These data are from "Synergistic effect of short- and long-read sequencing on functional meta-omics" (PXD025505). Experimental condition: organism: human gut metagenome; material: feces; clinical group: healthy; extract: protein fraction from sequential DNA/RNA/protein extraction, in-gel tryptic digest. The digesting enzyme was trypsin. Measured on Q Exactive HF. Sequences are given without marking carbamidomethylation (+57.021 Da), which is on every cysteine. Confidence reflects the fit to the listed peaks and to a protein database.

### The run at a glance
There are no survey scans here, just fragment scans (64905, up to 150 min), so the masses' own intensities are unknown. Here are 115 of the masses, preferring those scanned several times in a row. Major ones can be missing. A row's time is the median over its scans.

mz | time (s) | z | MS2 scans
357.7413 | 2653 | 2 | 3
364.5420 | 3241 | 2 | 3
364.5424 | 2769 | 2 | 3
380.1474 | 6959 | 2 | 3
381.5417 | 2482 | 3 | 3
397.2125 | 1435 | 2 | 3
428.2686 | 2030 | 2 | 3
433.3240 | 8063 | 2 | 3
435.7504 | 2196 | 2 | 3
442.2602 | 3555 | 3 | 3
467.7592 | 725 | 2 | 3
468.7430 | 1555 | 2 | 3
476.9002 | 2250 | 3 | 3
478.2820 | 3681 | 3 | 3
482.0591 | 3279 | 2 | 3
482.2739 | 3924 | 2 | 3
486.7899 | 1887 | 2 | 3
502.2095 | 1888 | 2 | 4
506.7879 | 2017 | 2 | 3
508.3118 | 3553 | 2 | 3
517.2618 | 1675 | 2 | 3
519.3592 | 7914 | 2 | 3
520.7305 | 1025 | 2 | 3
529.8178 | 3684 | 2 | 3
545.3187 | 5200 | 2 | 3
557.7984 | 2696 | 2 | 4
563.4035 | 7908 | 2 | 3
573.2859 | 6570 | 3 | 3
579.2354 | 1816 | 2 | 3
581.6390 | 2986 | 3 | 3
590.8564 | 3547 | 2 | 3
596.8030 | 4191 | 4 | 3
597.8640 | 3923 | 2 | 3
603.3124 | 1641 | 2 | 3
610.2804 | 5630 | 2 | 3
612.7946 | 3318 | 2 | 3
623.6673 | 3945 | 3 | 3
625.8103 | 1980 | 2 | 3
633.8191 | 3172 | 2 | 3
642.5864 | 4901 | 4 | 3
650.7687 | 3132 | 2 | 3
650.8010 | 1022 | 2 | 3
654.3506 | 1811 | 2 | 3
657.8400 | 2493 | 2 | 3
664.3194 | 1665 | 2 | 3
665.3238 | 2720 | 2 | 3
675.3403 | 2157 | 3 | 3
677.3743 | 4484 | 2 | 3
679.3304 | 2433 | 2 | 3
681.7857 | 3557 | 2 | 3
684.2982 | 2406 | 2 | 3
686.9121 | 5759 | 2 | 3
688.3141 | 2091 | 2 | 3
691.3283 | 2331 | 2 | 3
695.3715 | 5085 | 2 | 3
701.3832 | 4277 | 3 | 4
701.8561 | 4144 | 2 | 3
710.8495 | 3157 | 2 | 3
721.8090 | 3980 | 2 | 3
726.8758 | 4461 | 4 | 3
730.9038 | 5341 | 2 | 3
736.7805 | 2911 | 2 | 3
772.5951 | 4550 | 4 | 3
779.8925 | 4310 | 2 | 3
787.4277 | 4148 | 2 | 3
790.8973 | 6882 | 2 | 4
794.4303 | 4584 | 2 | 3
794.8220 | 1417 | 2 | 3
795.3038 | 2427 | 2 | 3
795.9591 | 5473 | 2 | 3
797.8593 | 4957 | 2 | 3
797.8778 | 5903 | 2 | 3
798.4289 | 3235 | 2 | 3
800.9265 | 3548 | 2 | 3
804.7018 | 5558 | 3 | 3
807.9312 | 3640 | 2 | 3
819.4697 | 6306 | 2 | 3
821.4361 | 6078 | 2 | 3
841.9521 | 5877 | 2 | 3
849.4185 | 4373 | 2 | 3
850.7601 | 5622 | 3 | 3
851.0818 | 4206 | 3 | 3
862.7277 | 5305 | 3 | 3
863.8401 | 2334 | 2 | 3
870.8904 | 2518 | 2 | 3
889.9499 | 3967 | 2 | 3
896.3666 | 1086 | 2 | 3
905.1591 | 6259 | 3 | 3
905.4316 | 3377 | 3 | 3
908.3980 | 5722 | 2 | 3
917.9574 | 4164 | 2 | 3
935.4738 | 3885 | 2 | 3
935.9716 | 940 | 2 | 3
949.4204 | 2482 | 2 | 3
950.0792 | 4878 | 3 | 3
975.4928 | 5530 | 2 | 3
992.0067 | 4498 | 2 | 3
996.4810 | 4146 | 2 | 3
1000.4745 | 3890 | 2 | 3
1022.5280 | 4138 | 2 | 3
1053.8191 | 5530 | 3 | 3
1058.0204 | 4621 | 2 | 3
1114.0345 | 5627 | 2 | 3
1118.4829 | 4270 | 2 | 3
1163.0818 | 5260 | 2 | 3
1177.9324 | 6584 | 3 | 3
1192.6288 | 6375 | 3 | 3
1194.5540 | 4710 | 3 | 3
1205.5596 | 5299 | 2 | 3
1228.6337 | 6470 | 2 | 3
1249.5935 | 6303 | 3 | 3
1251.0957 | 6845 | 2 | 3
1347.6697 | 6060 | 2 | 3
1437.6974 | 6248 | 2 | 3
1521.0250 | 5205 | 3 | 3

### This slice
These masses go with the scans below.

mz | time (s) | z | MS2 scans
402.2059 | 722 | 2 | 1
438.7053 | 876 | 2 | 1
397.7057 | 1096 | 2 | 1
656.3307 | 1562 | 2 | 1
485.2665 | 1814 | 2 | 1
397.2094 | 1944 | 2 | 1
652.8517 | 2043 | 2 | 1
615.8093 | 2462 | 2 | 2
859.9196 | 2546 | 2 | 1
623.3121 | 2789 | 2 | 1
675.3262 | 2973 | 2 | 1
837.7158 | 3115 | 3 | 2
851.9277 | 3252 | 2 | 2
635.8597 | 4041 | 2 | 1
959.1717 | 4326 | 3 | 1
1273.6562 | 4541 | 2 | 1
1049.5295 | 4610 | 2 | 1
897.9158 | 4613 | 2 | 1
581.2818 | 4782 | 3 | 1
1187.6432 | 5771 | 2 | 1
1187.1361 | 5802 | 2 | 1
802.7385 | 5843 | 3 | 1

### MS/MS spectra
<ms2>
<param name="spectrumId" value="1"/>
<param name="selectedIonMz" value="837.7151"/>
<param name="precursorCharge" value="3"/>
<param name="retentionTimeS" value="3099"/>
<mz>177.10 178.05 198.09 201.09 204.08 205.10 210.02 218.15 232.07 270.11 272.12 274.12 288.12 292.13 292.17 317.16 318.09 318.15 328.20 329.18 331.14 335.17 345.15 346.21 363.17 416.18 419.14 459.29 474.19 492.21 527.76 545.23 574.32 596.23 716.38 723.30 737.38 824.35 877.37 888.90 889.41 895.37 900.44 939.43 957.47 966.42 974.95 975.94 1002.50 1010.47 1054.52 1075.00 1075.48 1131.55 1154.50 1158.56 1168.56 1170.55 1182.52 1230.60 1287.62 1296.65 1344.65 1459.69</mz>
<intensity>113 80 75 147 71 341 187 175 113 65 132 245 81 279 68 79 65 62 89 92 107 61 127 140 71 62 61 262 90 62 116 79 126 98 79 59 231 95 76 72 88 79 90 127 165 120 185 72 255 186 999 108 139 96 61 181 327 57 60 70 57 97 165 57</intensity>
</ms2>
Peaks accounted for: a2 177.10, int(AE) 201.09, b2 205.10, y2 218.15, int(SAE-H2O) 270.11, int(AEA) 272.12, b3-H2O 274.12, int(SAE) 288.12, b3 292.13, int(YK) 292.17, int(SDD) 318.09, int(PGY) 318.15, y3-H2O 328.20, y3-NH3 329.18, a4 335.17, b4-H2O 345.15, y3 346.21, b4 363.17, int(TSDD) 419.14, y4 459.29, b5-H2O 474.19, b5 492.21, y9^2 527.76, b6-H2O 545.23, y5 574.32, int(PGYYD) 596.23, y6 737.38, y15^2 888.90, y15^2 iso1 889.41, y7 900.44, y16^2 939.43, y8 957.47, y17-NH3^2 966.42, y17^2 974.95, y18^2 1010.47, y9 1054.52, y19^2 1075.00, y10 1168.56, y22^2 1182.52, y11 1296.65
Peptide: FGSAEAATSDDYKNPGYYDIQAK (prob. 99%)

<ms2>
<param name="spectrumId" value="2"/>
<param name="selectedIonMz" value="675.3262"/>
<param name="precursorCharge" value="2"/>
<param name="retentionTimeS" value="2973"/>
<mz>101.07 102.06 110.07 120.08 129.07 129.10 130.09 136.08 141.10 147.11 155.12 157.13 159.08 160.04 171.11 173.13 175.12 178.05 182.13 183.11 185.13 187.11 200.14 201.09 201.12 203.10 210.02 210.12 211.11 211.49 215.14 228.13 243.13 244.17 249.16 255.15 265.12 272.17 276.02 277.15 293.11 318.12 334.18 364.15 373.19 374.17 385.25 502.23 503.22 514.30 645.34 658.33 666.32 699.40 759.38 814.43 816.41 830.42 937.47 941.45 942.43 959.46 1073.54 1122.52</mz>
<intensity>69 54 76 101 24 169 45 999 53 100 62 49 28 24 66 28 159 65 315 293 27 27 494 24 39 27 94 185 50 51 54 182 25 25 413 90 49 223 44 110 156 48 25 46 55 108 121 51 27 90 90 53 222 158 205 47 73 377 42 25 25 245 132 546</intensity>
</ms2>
Peaks accounted for: a1 101.07, E immonium 102.06, Y immonium 136.08, y1 175.12, a2 200.14, int(EA) 201.09, b2-H2O 210.12, b2-NH3 211.11, int(EL-CO) 215.14, b2 228.13, int(EL) 243.13, y2-NH3 255.15, int(YE-CO) 265.12, y2 272.17, int(YE) 293.11, int(YEA) 364.15, b3-H2O 373.19, b3-NH3 374.17, y3 385.25, b4-H2O 502.23, b4-NH3 503.22, y4 514.30, y5 645.34, precursor-H2O^2 666.32, y6 759.38, y7 830.42, y8-H2O 941.45, y8-NH3 942.43, y8 959.46, y9 1122.52
Peptide: QVYEANMELPR (prob. 90%)

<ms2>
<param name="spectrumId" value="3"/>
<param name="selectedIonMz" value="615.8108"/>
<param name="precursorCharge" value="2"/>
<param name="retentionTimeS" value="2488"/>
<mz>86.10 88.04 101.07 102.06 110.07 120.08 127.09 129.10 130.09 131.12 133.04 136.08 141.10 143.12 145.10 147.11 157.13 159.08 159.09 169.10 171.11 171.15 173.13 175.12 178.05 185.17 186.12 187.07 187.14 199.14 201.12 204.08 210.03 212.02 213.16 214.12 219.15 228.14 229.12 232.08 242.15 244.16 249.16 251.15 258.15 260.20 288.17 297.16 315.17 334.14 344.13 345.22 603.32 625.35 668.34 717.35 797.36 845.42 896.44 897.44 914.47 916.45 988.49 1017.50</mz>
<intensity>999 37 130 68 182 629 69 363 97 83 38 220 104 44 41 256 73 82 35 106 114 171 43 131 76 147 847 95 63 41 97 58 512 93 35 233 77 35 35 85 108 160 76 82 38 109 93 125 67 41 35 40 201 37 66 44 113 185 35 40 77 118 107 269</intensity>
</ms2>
Peaks accounted for: L/I immonium 86.10, D immonium 88.04, y1-H2O 129.10, y1-NH3 130.09, y1 147.11, a2 186.12, b2 214.12, y2 260.20, b3-H2O 297.16, b3 315.17, int(PMD) 344.13, y5 603.32, y6 717.35, y8 845.42, y9 916.45, y10 1017.50
Peptide: NVTAGANPMDLK (prob. 99%)

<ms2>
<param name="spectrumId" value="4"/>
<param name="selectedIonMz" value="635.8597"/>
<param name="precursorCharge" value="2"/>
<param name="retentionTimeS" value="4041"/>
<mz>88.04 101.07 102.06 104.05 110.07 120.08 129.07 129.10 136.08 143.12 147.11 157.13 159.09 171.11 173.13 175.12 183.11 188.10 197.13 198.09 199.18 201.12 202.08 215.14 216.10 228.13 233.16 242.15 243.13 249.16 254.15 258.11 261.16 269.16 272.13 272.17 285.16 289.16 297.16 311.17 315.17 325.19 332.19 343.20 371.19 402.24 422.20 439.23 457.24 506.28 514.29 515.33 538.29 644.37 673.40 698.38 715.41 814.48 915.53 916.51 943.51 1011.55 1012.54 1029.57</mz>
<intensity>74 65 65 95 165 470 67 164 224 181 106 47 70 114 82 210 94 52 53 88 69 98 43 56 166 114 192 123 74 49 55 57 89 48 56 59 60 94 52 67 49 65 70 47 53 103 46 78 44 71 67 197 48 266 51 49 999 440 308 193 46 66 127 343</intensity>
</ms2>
Peaks accounted for: a2 101.07, E immonium 102.06, b2 129.07, int(GI-CO) 143.12, int(GI) 171.11, int(TV-CO) 173.13, y1 175.12, int(TV-H2O) 183.11, int(NT-CO) 188.10, int(NT-H2O) 198.09, int(TV) 201.12, int(EL-CO) 215.14, int(NT) 216.10, int(IN) 228.13, b3 242.15, int(EL) 243.13, y2-NH3 272.13, int(GIN) 285.16, y2 289.16, int(NTV-H2O) 297.16, int(NTV) 315.17, y3 402.24, b5-H2O 439.23, b5 457.24, y9-H2O^2 506.28, y4 515.33, y5 644.37, y6-NH3 698.38, y6 715.41, y7 814.48, y8 915.53, y9-H2O 1011.55, y9-NH3 1012.54, y9 1029.57
Peptide: AGINTVAELINR (prob. 99%)

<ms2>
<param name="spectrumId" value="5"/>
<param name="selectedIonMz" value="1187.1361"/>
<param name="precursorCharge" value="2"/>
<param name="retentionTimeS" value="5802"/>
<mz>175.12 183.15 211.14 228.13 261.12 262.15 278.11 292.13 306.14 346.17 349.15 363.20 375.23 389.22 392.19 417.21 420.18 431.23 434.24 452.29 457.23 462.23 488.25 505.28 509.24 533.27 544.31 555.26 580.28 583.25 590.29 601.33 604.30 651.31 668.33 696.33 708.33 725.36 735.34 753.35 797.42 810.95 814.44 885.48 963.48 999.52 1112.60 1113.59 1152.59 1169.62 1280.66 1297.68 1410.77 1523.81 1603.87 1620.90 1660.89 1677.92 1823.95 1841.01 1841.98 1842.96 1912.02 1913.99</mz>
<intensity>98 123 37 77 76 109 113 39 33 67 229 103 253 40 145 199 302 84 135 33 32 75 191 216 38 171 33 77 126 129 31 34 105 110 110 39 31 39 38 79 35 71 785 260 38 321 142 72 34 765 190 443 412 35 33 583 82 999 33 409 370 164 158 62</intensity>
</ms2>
Peaks accounted for: y1 175.12, int(PI-CO) 183.15, int(PI) 211.14, b3 228.13, y2 262.15, int(GGY) 278.11, int(GYA) 292.13, int(YAA) 306.14, int(GGYA) 349.15, y3 375.23, int(YGPI) 431.23, a5 434.24, int(PILQ) 452.29, b5 462.23, a6 505.28, b6 533.27, y5 604.30, a7 668.33, b7 696.33, a8 725.36, b8-H2O 735.34, b8 753.35, y7-NH3 797.42, y15^2 810.95, y7 814.44, y8 885.48, b10 963.48, y9 999.52, y10 1112.60, y11-NH3 1152.59, y11 1169.62, y12-NH3 1280.66, y12 1297.68, y13 1410.77, y15-NH3 1603.87, y15 1620.90, y16-NH3 1660.89, y16 1677.92, y17-NH3 1823.95, y17 1841.01, y18 1912.02
Peptide: LGGYAAYGPILQGLNAPINDLSR (prob. 99%)

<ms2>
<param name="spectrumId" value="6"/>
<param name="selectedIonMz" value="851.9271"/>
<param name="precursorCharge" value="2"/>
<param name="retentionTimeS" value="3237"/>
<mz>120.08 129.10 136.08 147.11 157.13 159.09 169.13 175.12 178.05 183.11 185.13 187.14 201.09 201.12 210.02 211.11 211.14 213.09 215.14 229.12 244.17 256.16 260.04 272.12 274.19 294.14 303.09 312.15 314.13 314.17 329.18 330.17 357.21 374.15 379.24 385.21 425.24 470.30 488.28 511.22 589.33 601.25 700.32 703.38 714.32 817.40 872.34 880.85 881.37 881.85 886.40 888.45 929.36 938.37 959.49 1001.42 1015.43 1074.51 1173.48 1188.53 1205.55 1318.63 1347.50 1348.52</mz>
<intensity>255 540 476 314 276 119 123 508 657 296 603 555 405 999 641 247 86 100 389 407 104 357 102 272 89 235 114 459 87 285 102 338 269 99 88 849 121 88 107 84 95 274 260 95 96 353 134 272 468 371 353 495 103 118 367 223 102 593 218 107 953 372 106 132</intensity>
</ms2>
Peaks accounted for: y1-H2O 129.10, y1 147.11, a2 157.13, b2 185.13, b3 256.16, int(AAE) 272.12, int(AEI) 314.17, a4 357.21, b4 385.21, y5 488.28, y6 589.33, y7 703.38, y9 888.45, y10 959.49, y11 1074.51, y12-NH3 1188.53, y12 1205.55, y13 1318.63
Peptide: LAAEIMDAANNTGNAVK (prob. 99%)

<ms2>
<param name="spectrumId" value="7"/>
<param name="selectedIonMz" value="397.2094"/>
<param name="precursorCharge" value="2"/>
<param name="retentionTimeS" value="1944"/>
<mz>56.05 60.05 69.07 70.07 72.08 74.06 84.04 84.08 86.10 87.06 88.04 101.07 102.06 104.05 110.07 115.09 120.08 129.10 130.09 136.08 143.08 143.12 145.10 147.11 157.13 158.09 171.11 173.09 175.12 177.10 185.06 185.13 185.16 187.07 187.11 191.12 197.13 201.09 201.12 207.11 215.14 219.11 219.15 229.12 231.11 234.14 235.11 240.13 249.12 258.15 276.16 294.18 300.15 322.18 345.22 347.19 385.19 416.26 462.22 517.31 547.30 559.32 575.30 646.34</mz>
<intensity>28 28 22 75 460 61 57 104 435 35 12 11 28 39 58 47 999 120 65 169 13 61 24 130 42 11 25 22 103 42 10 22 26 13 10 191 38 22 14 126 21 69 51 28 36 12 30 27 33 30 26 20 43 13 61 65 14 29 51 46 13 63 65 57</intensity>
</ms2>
Peaks accounted for: E-H2O immonium 84.04, K-NH3 immonium 84.08, L/I immonium 86.10, D immonium 88.04, E immonium 102.06, F immonium 120.08, y1-H2O 129.10, y1-NH3 130.09, y1 147.11, int(AL-CO) 157.13, int(AE-CO) 173.09, int(AL) 185.13, int(DA) 187.07, a2 191.12, int(AE) 201.09, int(LD-CO) 201.12, b2 219.11, int(LD) 229.12, y2-H2O 258.15, y2 276.16, int(ALD) 300.15, y3 347.19, y4 462.22, y5 575.30, y6 646.34
Peptide: FALDAEK (prob. 99%)

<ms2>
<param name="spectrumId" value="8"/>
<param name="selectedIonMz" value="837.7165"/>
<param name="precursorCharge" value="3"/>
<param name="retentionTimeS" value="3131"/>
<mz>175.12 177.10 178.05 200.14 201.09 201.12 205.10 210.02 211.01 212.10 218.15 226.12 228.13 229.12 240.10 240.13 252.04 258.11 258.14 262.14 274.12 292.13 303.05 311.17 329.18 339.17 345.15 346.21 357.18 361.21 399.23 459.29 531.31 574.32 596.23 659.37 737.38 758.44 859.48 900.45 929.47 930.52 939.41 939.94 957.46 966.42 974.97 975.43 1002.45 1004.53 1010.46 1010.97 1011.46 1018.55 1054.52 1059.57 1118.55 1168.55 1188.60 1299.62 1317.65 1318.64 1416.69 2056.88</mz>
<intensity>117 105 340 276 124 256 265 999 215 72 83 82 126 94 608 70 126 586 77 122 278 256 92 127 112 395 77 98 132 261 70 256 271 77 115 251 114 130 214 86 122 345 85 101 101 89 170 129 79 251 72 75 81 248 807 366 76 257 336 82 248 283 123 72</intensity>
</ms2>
Same precursor as scan 1. The peaks in common include scan 1's y2, y3, y4, y5, y6, y8, y9 and y18^2.
Peaks accounted for: a2 177.10, y2-H2O 200.14, y2-NH3 201.12, b2 205.10, y2 218.15, b3-H2O 274.12, b3 292.13, y3-NH3 329.18, y3 346.21, int(DIQ) 357.18, y4 459.29, y5 574.32, int(PGYYD) 596.23, y6 737.38, y8 957.46, y18^2 1010.46, y9 1054.52
Peptide: FGSAEAATSDDYKNPGYYDIQAK (prob. 99%)

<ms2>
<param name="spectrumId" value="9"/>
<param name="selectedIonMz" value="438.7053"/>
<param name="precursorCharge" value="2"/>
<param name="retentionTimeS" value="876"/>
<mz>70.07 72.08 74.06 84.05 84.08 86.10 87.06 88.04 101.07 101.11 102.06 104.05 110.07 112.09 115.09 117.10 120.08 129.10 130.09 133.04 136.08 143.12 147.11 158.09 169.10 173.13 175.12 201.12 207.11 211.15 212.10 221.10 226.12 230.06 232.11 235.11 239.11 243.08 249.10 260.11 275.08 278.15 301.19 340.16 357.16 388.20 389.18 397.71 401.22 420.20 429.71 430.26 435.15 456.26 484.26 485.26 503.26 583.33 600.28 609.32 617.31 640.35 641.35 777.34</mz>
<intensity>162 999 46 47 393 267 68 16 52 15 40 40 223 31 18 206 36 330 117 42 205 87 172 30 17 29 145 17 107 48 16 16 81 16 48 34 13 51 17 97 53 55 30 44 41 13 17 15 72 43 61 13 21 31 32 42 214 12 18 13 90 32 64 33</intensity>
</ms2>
Peaks accounted for: P immonium 70.07, V immonium 72.08, Q-NH3 immonium 84.05, K-NH3 immonium 84.08, N immonium 87.06, Q immonium 101.07, K immonium 101.11, M immonium 104.05, y1-H2O 129.10, y1-NH3 130.09, C(cam) immonium 133.04, y1 147.11, a2 232.11, b2 260.11, y2 278.15, int(NPQ) 340.16, int(PQM) 357.16, y3-H2O 388.20, precursor-H2O^2 429.71, y4 503.26, y5-NH3 600.28, y5 617.31, y6 777.34
Peptide: VCNPQMK (prob. 90%)

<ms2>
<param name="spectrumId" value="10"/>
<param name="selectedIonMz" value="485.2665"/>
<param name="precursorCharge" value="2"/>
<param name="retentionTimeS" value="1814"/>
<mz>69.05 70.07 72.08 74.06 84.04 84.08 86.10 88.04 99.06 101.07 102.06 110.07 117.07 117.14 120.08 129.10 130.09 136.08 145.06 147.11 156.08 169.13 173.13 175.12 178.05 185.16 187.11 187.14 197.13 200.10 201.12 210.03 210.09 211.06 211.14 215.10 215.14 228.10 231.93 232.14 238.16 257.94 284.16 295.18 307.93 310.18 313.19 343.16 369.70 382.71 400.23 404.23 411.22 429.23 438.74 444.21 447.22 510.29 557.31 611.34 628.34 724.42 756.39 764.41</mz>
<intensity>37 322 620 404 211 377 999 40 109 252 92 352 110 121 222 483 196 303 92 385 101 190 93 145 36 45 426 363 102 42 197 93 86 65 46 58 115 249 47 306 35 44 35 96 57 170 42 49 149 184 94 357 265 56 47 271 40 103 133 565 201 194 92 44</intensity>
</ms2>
Peaks accounted for: V immonium 72.08, T immonium 74.06, K-NH3 immonium 84.08, L/I immonium 86.10, a2 117.07, y1-H2O 129.10, y1-NH3 130.09, Y immonium 136.08, b2 145.06, y1 147.11, b3-H2O 228.10, y2 310.18, y7-H2O^2 404.23, y3 411.22, y4 510.29, y5 611.34, y6 724.42
Peptide: GSTITVTYK (prob. 99%)

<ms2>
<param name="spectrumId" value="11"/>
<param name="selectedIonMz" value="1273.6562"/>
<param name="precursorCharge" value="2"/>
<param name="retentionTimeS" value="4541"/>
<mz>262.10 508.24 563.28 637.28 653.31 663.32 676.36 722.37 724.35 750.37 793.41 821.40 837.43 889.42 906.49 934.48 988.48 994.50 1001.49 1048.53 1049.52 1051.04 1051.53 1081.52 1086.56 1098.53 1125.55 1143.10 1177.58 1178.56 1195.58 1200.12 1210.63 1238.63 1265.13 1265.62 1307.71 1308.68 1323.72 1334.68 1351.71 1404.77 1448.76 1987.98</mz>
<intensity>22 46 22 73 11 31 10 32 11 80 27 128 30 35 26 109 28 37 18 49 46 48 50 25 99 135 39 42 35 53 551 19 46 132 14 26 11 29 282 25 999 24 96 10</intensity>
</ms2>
Peaks accounted for: y2 262.10, int(PPPSE) 508.24, int(PPPSEE) 637.28, int(PPSEEL) 653.31, b6 663.32, b12^2 676.36, b8 889.42, b9 988.48, b18^2 994.50, y9 1001.49, b19^2 1051.04, y10-NH3 1081.52, b20^2 1086.56, y10 1098.53, b10 1125.55, b21^2 1143.10, y11-H2O 1177.58, y11-NH3 1178.56, y11 1195.58, b22^2 1200.12, a11 1210.63, b11 1238.63, precursor-NH3^2 1265.13, precursor-NH3^2 iso1 1265.62, y12 1308.68, a12 1323.72, b12-NH3 1334.68, b12 1351.71, b13 1448.76, b18 1987.98
Peptide: SGNTFRPEVHLLPPPSEELALNE (prob. 99%)

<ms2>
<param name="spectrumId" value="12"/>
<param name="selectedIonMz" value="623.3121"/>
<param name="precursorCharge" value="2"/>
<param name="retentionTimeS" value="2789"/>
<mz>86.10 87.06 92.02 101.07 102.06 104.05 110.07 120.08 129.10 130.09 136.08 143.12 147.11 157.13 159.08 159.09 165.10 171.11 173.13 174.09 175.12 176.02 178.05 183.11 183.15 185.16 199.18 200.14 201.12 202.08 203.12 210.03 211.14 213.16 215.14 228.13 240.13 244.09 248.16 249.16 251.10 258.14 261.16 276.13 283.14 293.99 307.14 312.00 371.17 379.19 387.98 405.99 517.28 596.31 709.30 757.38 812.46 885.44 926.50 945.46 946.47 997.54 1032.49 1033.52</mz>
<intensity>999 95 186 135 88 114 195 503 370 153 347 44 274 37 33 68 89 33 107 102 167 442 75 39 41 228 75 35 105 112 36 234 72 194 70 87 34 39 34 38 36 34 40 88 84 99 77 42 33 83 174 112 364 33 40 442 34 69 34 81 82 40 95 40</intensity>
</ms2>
Peaks accounted for: L/I immonium 86.10, a1 87.06, E immonium 102.06, y1-H2O 129.10, y1-NH3 130.09, y1 147.11, a2 174.09, b2 202.08, b3-H2O 283.14, y2 307.14, int(PLC) 371.17, y4 517.28
Peptide: NSVDEALPLCK (prob. 99%)

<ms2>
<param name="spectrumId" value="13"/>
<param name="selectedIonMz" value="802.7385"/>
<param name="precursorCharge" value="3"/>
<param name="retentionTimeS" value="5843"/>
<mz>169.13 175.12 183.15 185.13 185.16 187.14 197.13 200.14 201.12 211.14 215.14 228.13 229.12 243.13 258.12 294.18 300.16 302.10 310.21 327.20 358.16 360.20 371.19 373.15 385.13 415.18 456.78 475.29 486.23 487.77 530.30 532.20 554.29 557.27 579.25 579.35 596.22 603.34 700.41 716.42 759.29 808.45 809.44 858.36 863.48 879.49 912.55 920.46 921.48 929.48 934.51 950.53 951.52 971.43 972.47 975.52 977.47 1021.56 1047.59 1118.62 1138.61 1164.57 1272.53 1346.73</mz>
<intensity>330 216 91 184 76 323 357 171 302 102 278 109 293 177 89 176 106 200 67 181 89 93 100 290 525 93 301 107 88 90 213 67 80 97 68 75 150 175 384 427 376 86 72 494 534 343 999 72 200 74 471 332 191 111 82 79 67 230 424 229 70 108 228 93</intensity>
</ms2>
Peaks accounted for: y2 294.18, int(LDA) 300.16, int(DAD) 302.10, int(LAAA) 327.20, int(ADLA) 371.19, int(LDAD) 415.18, int(VYVL) 475.29, b8^2 486.23, b10^2 579.25, y5 579.35, b5 596.22, b6 759.29, y7 808.45, b7 858.36, y8 879.49, y9 950.53, b8 971.43, y10 1021.56, b11 1272.53
Peptide: EHDDVYVLDADLAAATQTAIFK (prob. 90%)

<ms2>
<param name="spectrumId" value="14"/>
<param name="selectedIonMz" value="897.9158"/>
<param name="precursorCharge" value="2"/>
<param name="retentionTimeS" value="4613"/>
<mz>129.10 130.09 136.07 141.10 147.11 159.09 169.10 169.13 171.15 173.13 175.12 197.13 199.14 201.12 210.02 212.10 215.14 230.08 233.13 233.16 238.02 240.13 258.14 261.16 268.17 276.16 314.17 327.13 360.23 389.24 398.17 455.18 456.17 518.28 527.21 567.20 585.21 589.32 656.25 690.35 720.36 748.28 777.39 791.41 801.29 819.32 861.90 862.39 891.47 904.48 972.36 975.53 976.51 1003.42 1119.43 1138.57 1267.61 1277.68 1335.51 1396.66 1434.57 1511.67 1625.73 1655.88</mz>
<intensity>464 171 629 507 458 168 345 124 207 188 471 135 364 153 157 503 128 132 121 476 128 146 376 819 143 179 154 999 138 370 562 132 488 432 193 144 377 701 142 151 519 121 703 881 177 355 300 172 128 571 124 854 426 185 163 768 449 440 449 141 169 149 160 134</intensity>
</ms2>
Peaks accounted for: y1-H2O 129.10, y1-NH3 130.09, Y immonium 136.07, a2 141.10, y1 147.11, b2 169.10, int(PN) 212.10, int(ND) 230.08, y2-H2O 258.14, y2 276.16, int(AEL) 314.17, int(PND) 327.13, y3 389.24, b4 398.17, int(PNDE) 456.17, y4 518.28, b5 527.21, int(PNDEE) 585.21, y5 589.32, b6 656.25, y6 720.36, int(PNDEEY) 748.28, y7 791.41, b7-H2O 801.29, b7 819.32, y15^2 861.90, y8 904.48, y9 975.53, b9 1003.42, y10 1138.57, y11 1267.61, y12 1396.66, y13 1511.67, y14 1625.73
Peptide: APNDEEYAIAMAELEK isolated at M+1 (prob. 90%)

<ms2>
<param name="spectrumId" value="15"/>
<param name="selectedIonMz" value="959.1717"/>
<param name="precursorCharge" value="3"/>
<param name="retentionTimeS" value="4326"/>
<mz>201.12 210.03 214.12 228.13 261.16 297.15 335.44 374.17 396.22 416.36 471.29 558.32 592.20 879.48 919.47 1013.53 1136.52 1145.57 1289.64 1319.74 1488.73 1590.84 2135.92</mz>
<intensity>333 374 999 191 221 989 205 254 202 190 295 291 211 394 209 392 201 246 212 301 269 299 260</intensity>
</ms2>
Peaks accounted for: int(VT) 201.12, b2 214.12, int(VQ) 228.13, y2 261.16, b3-H2O 297.15, b4-H2O 396.22, y4 471.29, y5 558.32, y17^2 879.48, y20^2 1013.53, y12 1319.74
Peptide: NVTVTAFDGPNPAGNVGVQINHISPINK isolated at M+2 (prob. 90%)

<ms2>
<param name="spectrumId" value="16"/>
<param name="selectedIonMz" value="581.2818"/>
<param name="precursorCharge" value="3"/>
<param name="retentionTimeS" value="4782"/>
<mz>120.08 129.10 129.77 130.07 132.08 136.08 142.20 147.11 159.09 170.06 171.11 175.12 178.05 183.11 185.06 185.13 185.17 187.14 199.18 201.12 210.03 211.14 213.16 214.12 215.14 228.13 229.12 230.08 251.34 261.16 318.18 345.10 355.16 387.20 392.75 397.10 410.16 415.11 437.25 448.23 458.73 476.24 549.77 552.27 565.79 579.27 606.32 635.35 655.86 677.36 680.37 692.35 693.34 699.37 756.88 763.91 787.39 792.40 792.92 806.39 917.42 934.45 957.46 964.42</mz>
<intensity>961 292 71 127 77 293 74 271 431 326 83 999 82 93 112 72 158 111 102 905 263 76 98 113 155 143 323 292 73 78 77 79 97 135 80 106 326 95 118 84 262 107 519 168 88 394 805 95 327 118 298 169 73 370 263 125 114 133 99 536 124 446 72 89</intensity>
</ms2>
Peaks accounted for: F immonium 120.08, y1 175.12, b2 230.08, b3 345.10, y3 387.20, b4-NH3 415.11, y7^2 476.24, y8^2 549.77, y9^2 606.32, y10^2 655.86, y11^2 699.37, y12^2 756.88, y6-NH3 787.39, y7-NH3 934.45
Peptide: DNDSVIFFNFRPDR (prob. 99%)
Likely co-fragmented peptide: DLQNLMSWR [z=2] - b2 229.12, y3 448.23, y4 579.27, y5 692.35, y6 806.39

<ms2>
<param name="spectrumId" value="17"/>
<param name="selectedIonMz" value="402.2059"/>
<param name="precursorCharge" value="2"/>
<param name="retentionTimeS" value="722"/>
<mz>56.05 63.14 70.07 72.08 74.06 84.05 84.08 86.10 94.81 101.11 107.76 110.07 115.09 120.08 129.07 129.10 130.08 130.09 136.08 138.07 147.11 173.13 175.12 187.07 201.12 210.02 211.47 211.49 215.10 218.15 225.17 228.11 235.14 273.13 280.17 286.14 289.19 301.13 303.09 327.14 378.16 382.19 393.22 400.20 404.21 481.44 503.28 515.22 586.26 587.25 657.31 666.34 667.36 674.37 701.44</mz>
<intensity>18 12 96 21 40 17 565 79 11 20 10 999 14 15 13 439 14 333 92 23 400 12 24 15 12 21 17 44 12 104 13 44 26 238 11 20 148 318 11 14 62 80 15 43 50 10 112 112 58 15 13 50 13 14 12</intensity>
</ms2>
Peaks accounted for: V immonium 72.08, K-NH3 immonium 84.08, K immonium 101.11, H immonium 110.07, y1-H2O 129.10, y1-NH3 130.09, Y immonium 136.08, y1 147.11, int(DA) 187.07, y2-NH3 201.12, int(VD) 215.10, y2 218.15, a2 273.13, int(VDA) 286.14, y3 289.19, b2 301.13, int(YVD) 378.16, b3-H2O 382.19, b3 400.20, y4 404.21, y5 503.28, b4 515.22, b5 586.26, y6 666.34
Peptide: HYVDAAK (prob. 99%)

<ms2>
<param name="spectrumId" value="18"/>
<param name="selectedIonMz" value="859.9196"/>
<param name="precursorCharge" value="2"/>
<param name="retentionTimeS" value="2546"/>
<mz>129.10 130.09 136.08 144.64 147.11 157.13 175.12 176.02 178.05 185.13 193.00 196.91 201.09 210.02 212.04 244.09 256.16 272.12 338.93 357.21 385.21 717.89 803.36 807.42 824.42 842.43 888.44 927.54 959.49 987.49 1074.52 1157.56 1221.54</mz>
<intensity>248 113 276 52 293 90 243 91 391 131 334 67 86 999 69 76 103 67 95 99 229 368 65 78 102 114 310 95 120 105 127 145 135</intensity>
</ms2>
Compared with scan 6, this peptide measures about 15.98 Da heavier. Shared peaks include scan 6's b2, b3, b4, y1, y9, y10 and y11. Moved by the same mass: scan 6's y12 to 1221.54.
Peaks accounted for: y1-H2O 129.10, y1-NH3 130.09, y1 147.11, a2 157.13, b2 185.13, b3 256.16, int(AAE) 272.12, a4 357.21, b4 385.21, y9 888.44, y10 959.49, y11 1074.52, y12 1221.54
Peptide: LAAEIM[+15.9949]DAANNTGNAVK (prob. 99%)

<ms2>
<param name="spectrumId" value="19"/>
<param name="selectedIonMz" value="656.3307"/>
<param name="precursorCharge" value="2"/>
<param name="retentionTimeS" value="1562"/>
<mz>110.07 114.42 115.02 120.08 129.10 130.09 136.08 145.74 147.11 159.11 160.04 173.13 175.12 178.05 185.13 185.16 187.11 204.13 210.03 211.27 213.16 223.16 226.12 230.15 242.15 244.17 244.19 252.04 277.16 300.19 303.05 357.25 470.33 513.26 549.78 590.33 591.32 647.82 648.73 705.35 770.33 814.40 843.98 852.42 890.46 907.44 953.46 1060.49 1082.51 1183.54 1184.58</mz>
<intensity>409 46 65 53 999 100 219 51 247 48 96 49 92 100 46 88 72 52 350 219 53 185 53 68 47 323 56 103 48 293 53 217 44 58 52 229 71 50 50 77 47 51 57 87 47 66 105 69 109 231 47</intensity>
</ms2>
Peaks accounted for: F immonium 120.08, y1 175.12, b2 230.15, y6 590.33, precursor-NH3^2 647.82, y7 705.35, y8 852.42, y9 953.46, y10 1082.51
Peptide: KTETFDGSISAR (prob. 99%)

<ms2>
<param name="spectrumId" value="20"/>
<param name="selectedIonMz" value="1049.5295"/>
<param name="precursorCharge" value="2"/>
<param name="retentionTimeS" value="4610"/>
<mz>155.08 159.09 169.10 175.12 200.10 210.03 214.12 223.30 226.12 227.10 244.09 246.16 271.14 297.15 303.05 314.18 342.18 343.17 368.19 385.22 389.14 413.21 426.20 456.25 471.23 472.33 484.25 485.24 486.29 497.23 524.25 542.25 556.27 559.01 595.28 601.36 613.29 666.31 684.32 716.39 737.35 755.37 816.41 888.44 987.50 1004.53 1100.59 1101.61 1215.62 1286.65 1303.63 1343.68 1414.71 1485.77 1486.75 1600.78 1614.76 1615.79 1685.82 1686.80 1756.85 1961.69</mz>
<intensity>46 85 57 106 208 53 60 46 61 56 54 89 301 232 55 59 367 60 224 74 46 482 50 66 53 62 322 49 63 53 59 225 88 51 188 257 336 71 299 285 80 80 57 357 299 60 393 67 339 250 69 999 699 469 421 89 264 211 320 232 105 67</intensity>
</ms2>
Peaks accounted for: y1 175.12, b3 200.10, int(AAA) 214.12, int(GAD) 244.09, y2 246.16, b4 271.14, a5 314.18, b5 342.18, a6 385.22, b6 413.21, a7 456.25, y4 472.33, b7 484.25, b8-H2O 595.28, y5 601.36, b8 613.29, b9-H2O 666.31, b9 684.32, y6 716.39, b10-H2O 737.35, b10 755.37, y8 888.44, y9 987.50, y10 1100.59, y11 1215.62, y12 1286.65, y13 1343.68, y14 1414.71, y15 1485.77, y17 1685.82, y18 1756.85
Peptide: GAAAAAAEAAGADIVGDDELIAR (prob. 99%)

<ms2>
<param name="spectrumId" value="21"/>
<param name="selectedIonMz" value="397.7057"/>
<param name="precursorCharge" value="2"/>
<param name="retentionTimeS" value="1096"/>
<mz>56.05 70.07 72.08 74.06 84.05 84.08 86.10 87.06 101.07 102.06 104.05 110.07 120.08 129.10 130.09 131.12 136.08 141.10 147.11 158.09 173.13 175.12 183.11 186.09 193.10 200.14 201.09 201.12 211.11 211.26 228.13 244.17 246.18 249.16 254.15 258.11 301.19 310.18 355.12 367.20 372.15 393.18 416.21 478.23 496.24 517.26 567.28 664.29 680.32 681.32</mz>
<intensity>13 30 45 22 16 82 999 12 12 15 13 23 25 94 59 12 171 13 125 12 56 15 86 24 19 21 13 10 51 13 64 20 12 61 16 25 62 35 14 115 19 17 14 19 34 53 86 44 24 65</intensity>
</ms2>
Peaks accounted for: E-H2O immonium 84.05, K-NH3 immonium 84.08, L/I immonium 86.10, N immonium 87.06, E immonium 102.06, y1-H2O 129.10, y1-NH3 130.09, Y immonium 136.08, y1 147.11, int(NA-CO) 158.09, int(NA) 186.09, a2 200.14, int(AE) 201.09, b2-NH3 211.11, b2 228.13, int(AEG) 258.11, y2 310.18, y3 367.20, int(NAEG) 372.15, y4-H2O 478.23, y4 496.24, y5 567.28, y6-NH3 664.29, y6 681.32
Peptide: LNAEGYK (prob. 95%)

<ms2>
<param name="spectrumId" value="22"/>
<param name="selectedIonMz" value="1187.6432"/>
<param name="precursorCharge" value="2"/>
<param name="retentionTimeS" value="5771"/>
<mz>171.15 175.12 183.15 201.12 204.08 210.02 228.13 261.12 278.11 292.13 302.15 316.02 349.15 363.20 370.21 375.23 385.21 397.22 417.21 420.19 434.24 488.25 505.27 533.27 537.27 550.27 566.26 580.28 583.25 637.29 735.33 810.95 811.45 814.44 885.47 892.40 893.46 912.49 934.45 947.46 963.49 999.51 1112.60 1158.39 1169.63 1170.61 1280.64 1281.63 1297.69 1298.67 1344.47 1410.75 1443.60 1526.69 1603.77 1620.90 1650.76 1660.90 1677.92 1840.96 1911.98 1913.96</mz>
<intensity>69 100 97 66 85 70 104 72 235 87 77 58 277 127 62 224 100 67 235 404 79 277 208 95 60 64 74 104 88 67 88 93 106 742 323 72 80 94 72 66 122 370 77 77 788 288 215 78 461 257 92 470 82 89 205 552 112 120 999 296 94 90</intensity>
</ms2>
Peaks accounted for: y1 175.12, int(LS) 201.12, b3 228.13, int(GGY) 278.11, int(GYA) 292.13, int(GGYA) 349.15, y3 375.23, a6 505.27, b6 533.27, y15^2 810.95, y15^2 iso1 811.45, y7 814.44, y8 885.47, y17-NH3^2 912.49, b10 963.49, y9 999.51, y10 1112.60, y11 1169.63, y12-NH3 1280.64, y12 1297.69, y13 1410.75, y15 1620.90, y16-NH3 1660.90, y16 1677.92, y17 1840.96
Peptide: LGGYAAYGPILQGLNAPINDLSR isolated at M+1 (prob. 99%)

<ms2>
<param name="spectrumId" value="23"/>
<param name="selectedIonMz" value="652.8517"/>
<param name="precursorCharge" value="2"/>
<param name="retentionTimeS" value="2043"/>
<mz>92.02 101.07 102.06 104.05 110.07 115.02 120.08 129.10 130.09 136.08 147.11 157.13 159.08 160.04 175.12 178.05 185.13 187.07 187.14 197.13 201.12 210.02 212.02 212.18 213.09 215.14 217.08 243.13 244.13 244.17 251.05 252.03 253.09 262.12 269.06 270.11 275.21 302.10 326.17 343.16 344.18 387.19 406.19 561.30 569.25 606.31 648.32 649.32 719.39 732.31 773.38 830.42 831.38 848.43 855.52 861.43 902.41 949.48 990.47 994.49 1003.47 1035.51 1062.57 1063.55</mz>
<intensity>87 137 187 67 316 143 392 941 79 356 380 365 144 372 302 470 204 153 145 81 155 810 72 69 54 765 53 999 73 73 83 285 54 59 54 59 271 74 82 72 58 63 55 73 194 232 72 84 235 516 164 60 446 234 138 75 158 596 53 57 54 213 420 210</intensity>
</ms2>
Peaks accounted for: E immonium 102.06, y1-H2O 129.10, y1-NH3 130.09, y1 147.11, a2 215.14, b2 243.13, y2 275.21, int(EIT-H2O) 326.17, int(EIT) 344.18, y5 606.31, y6 719.39, y7-H2O 830.42, y7 848.43, y8 949.48, y9 1062.57
Peptide: IEITELSEDKK (prob. 99%)

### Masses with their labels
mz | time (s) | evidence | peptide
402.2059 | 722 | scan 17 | HYVDAAK
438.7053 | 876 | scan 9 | VCNPQMK
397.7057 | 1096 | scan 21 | LNAEGYK
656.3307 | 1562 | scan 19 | KTETFDGSISAR
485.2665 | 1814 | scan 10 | GSTITVTYK
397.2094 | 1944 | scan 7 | FALDAEK
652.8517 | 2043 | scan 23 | IEITELSEDKK
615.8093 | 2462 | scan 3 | NVTAGANPMDLK
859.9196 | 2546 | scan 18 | LAAEIM[+15.9949]DAANNTGNAVK
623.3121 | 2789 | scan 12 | NSVDEALPLCK
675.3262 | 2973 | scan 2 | QVYEANMELPR
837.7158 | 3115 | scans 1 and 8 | FGSAEAATSDDYKNPGYYDIQAK
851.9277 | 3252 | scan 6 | LAAEIMDAANNTGNAVK
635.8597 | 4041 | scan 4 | AGINTVAELINR
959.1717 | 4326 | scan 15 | NVTVTAFDGPNPAGNVGVQINHISPINK isolated at M+2
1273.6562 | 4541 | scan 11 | SGNTFRPEVHLLPPPSEELALNE
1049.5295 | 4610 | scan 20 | GAAAAAAEAAGADIVGDDELIAR
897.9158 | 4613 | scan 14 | APNDEEYAIAMAELEK isolated at M+1
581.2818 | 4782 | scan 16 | DNDSVIFFNFRPDR
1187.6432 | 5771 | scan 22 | LGGYAAYGPILQGLNAPINDLSR isolated at M+1
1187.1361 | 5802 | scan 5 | LGGYAAYGPILQGLNAPINDLSR
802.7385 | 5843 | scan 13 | EHDDVYVLDADLAAATQTAIFK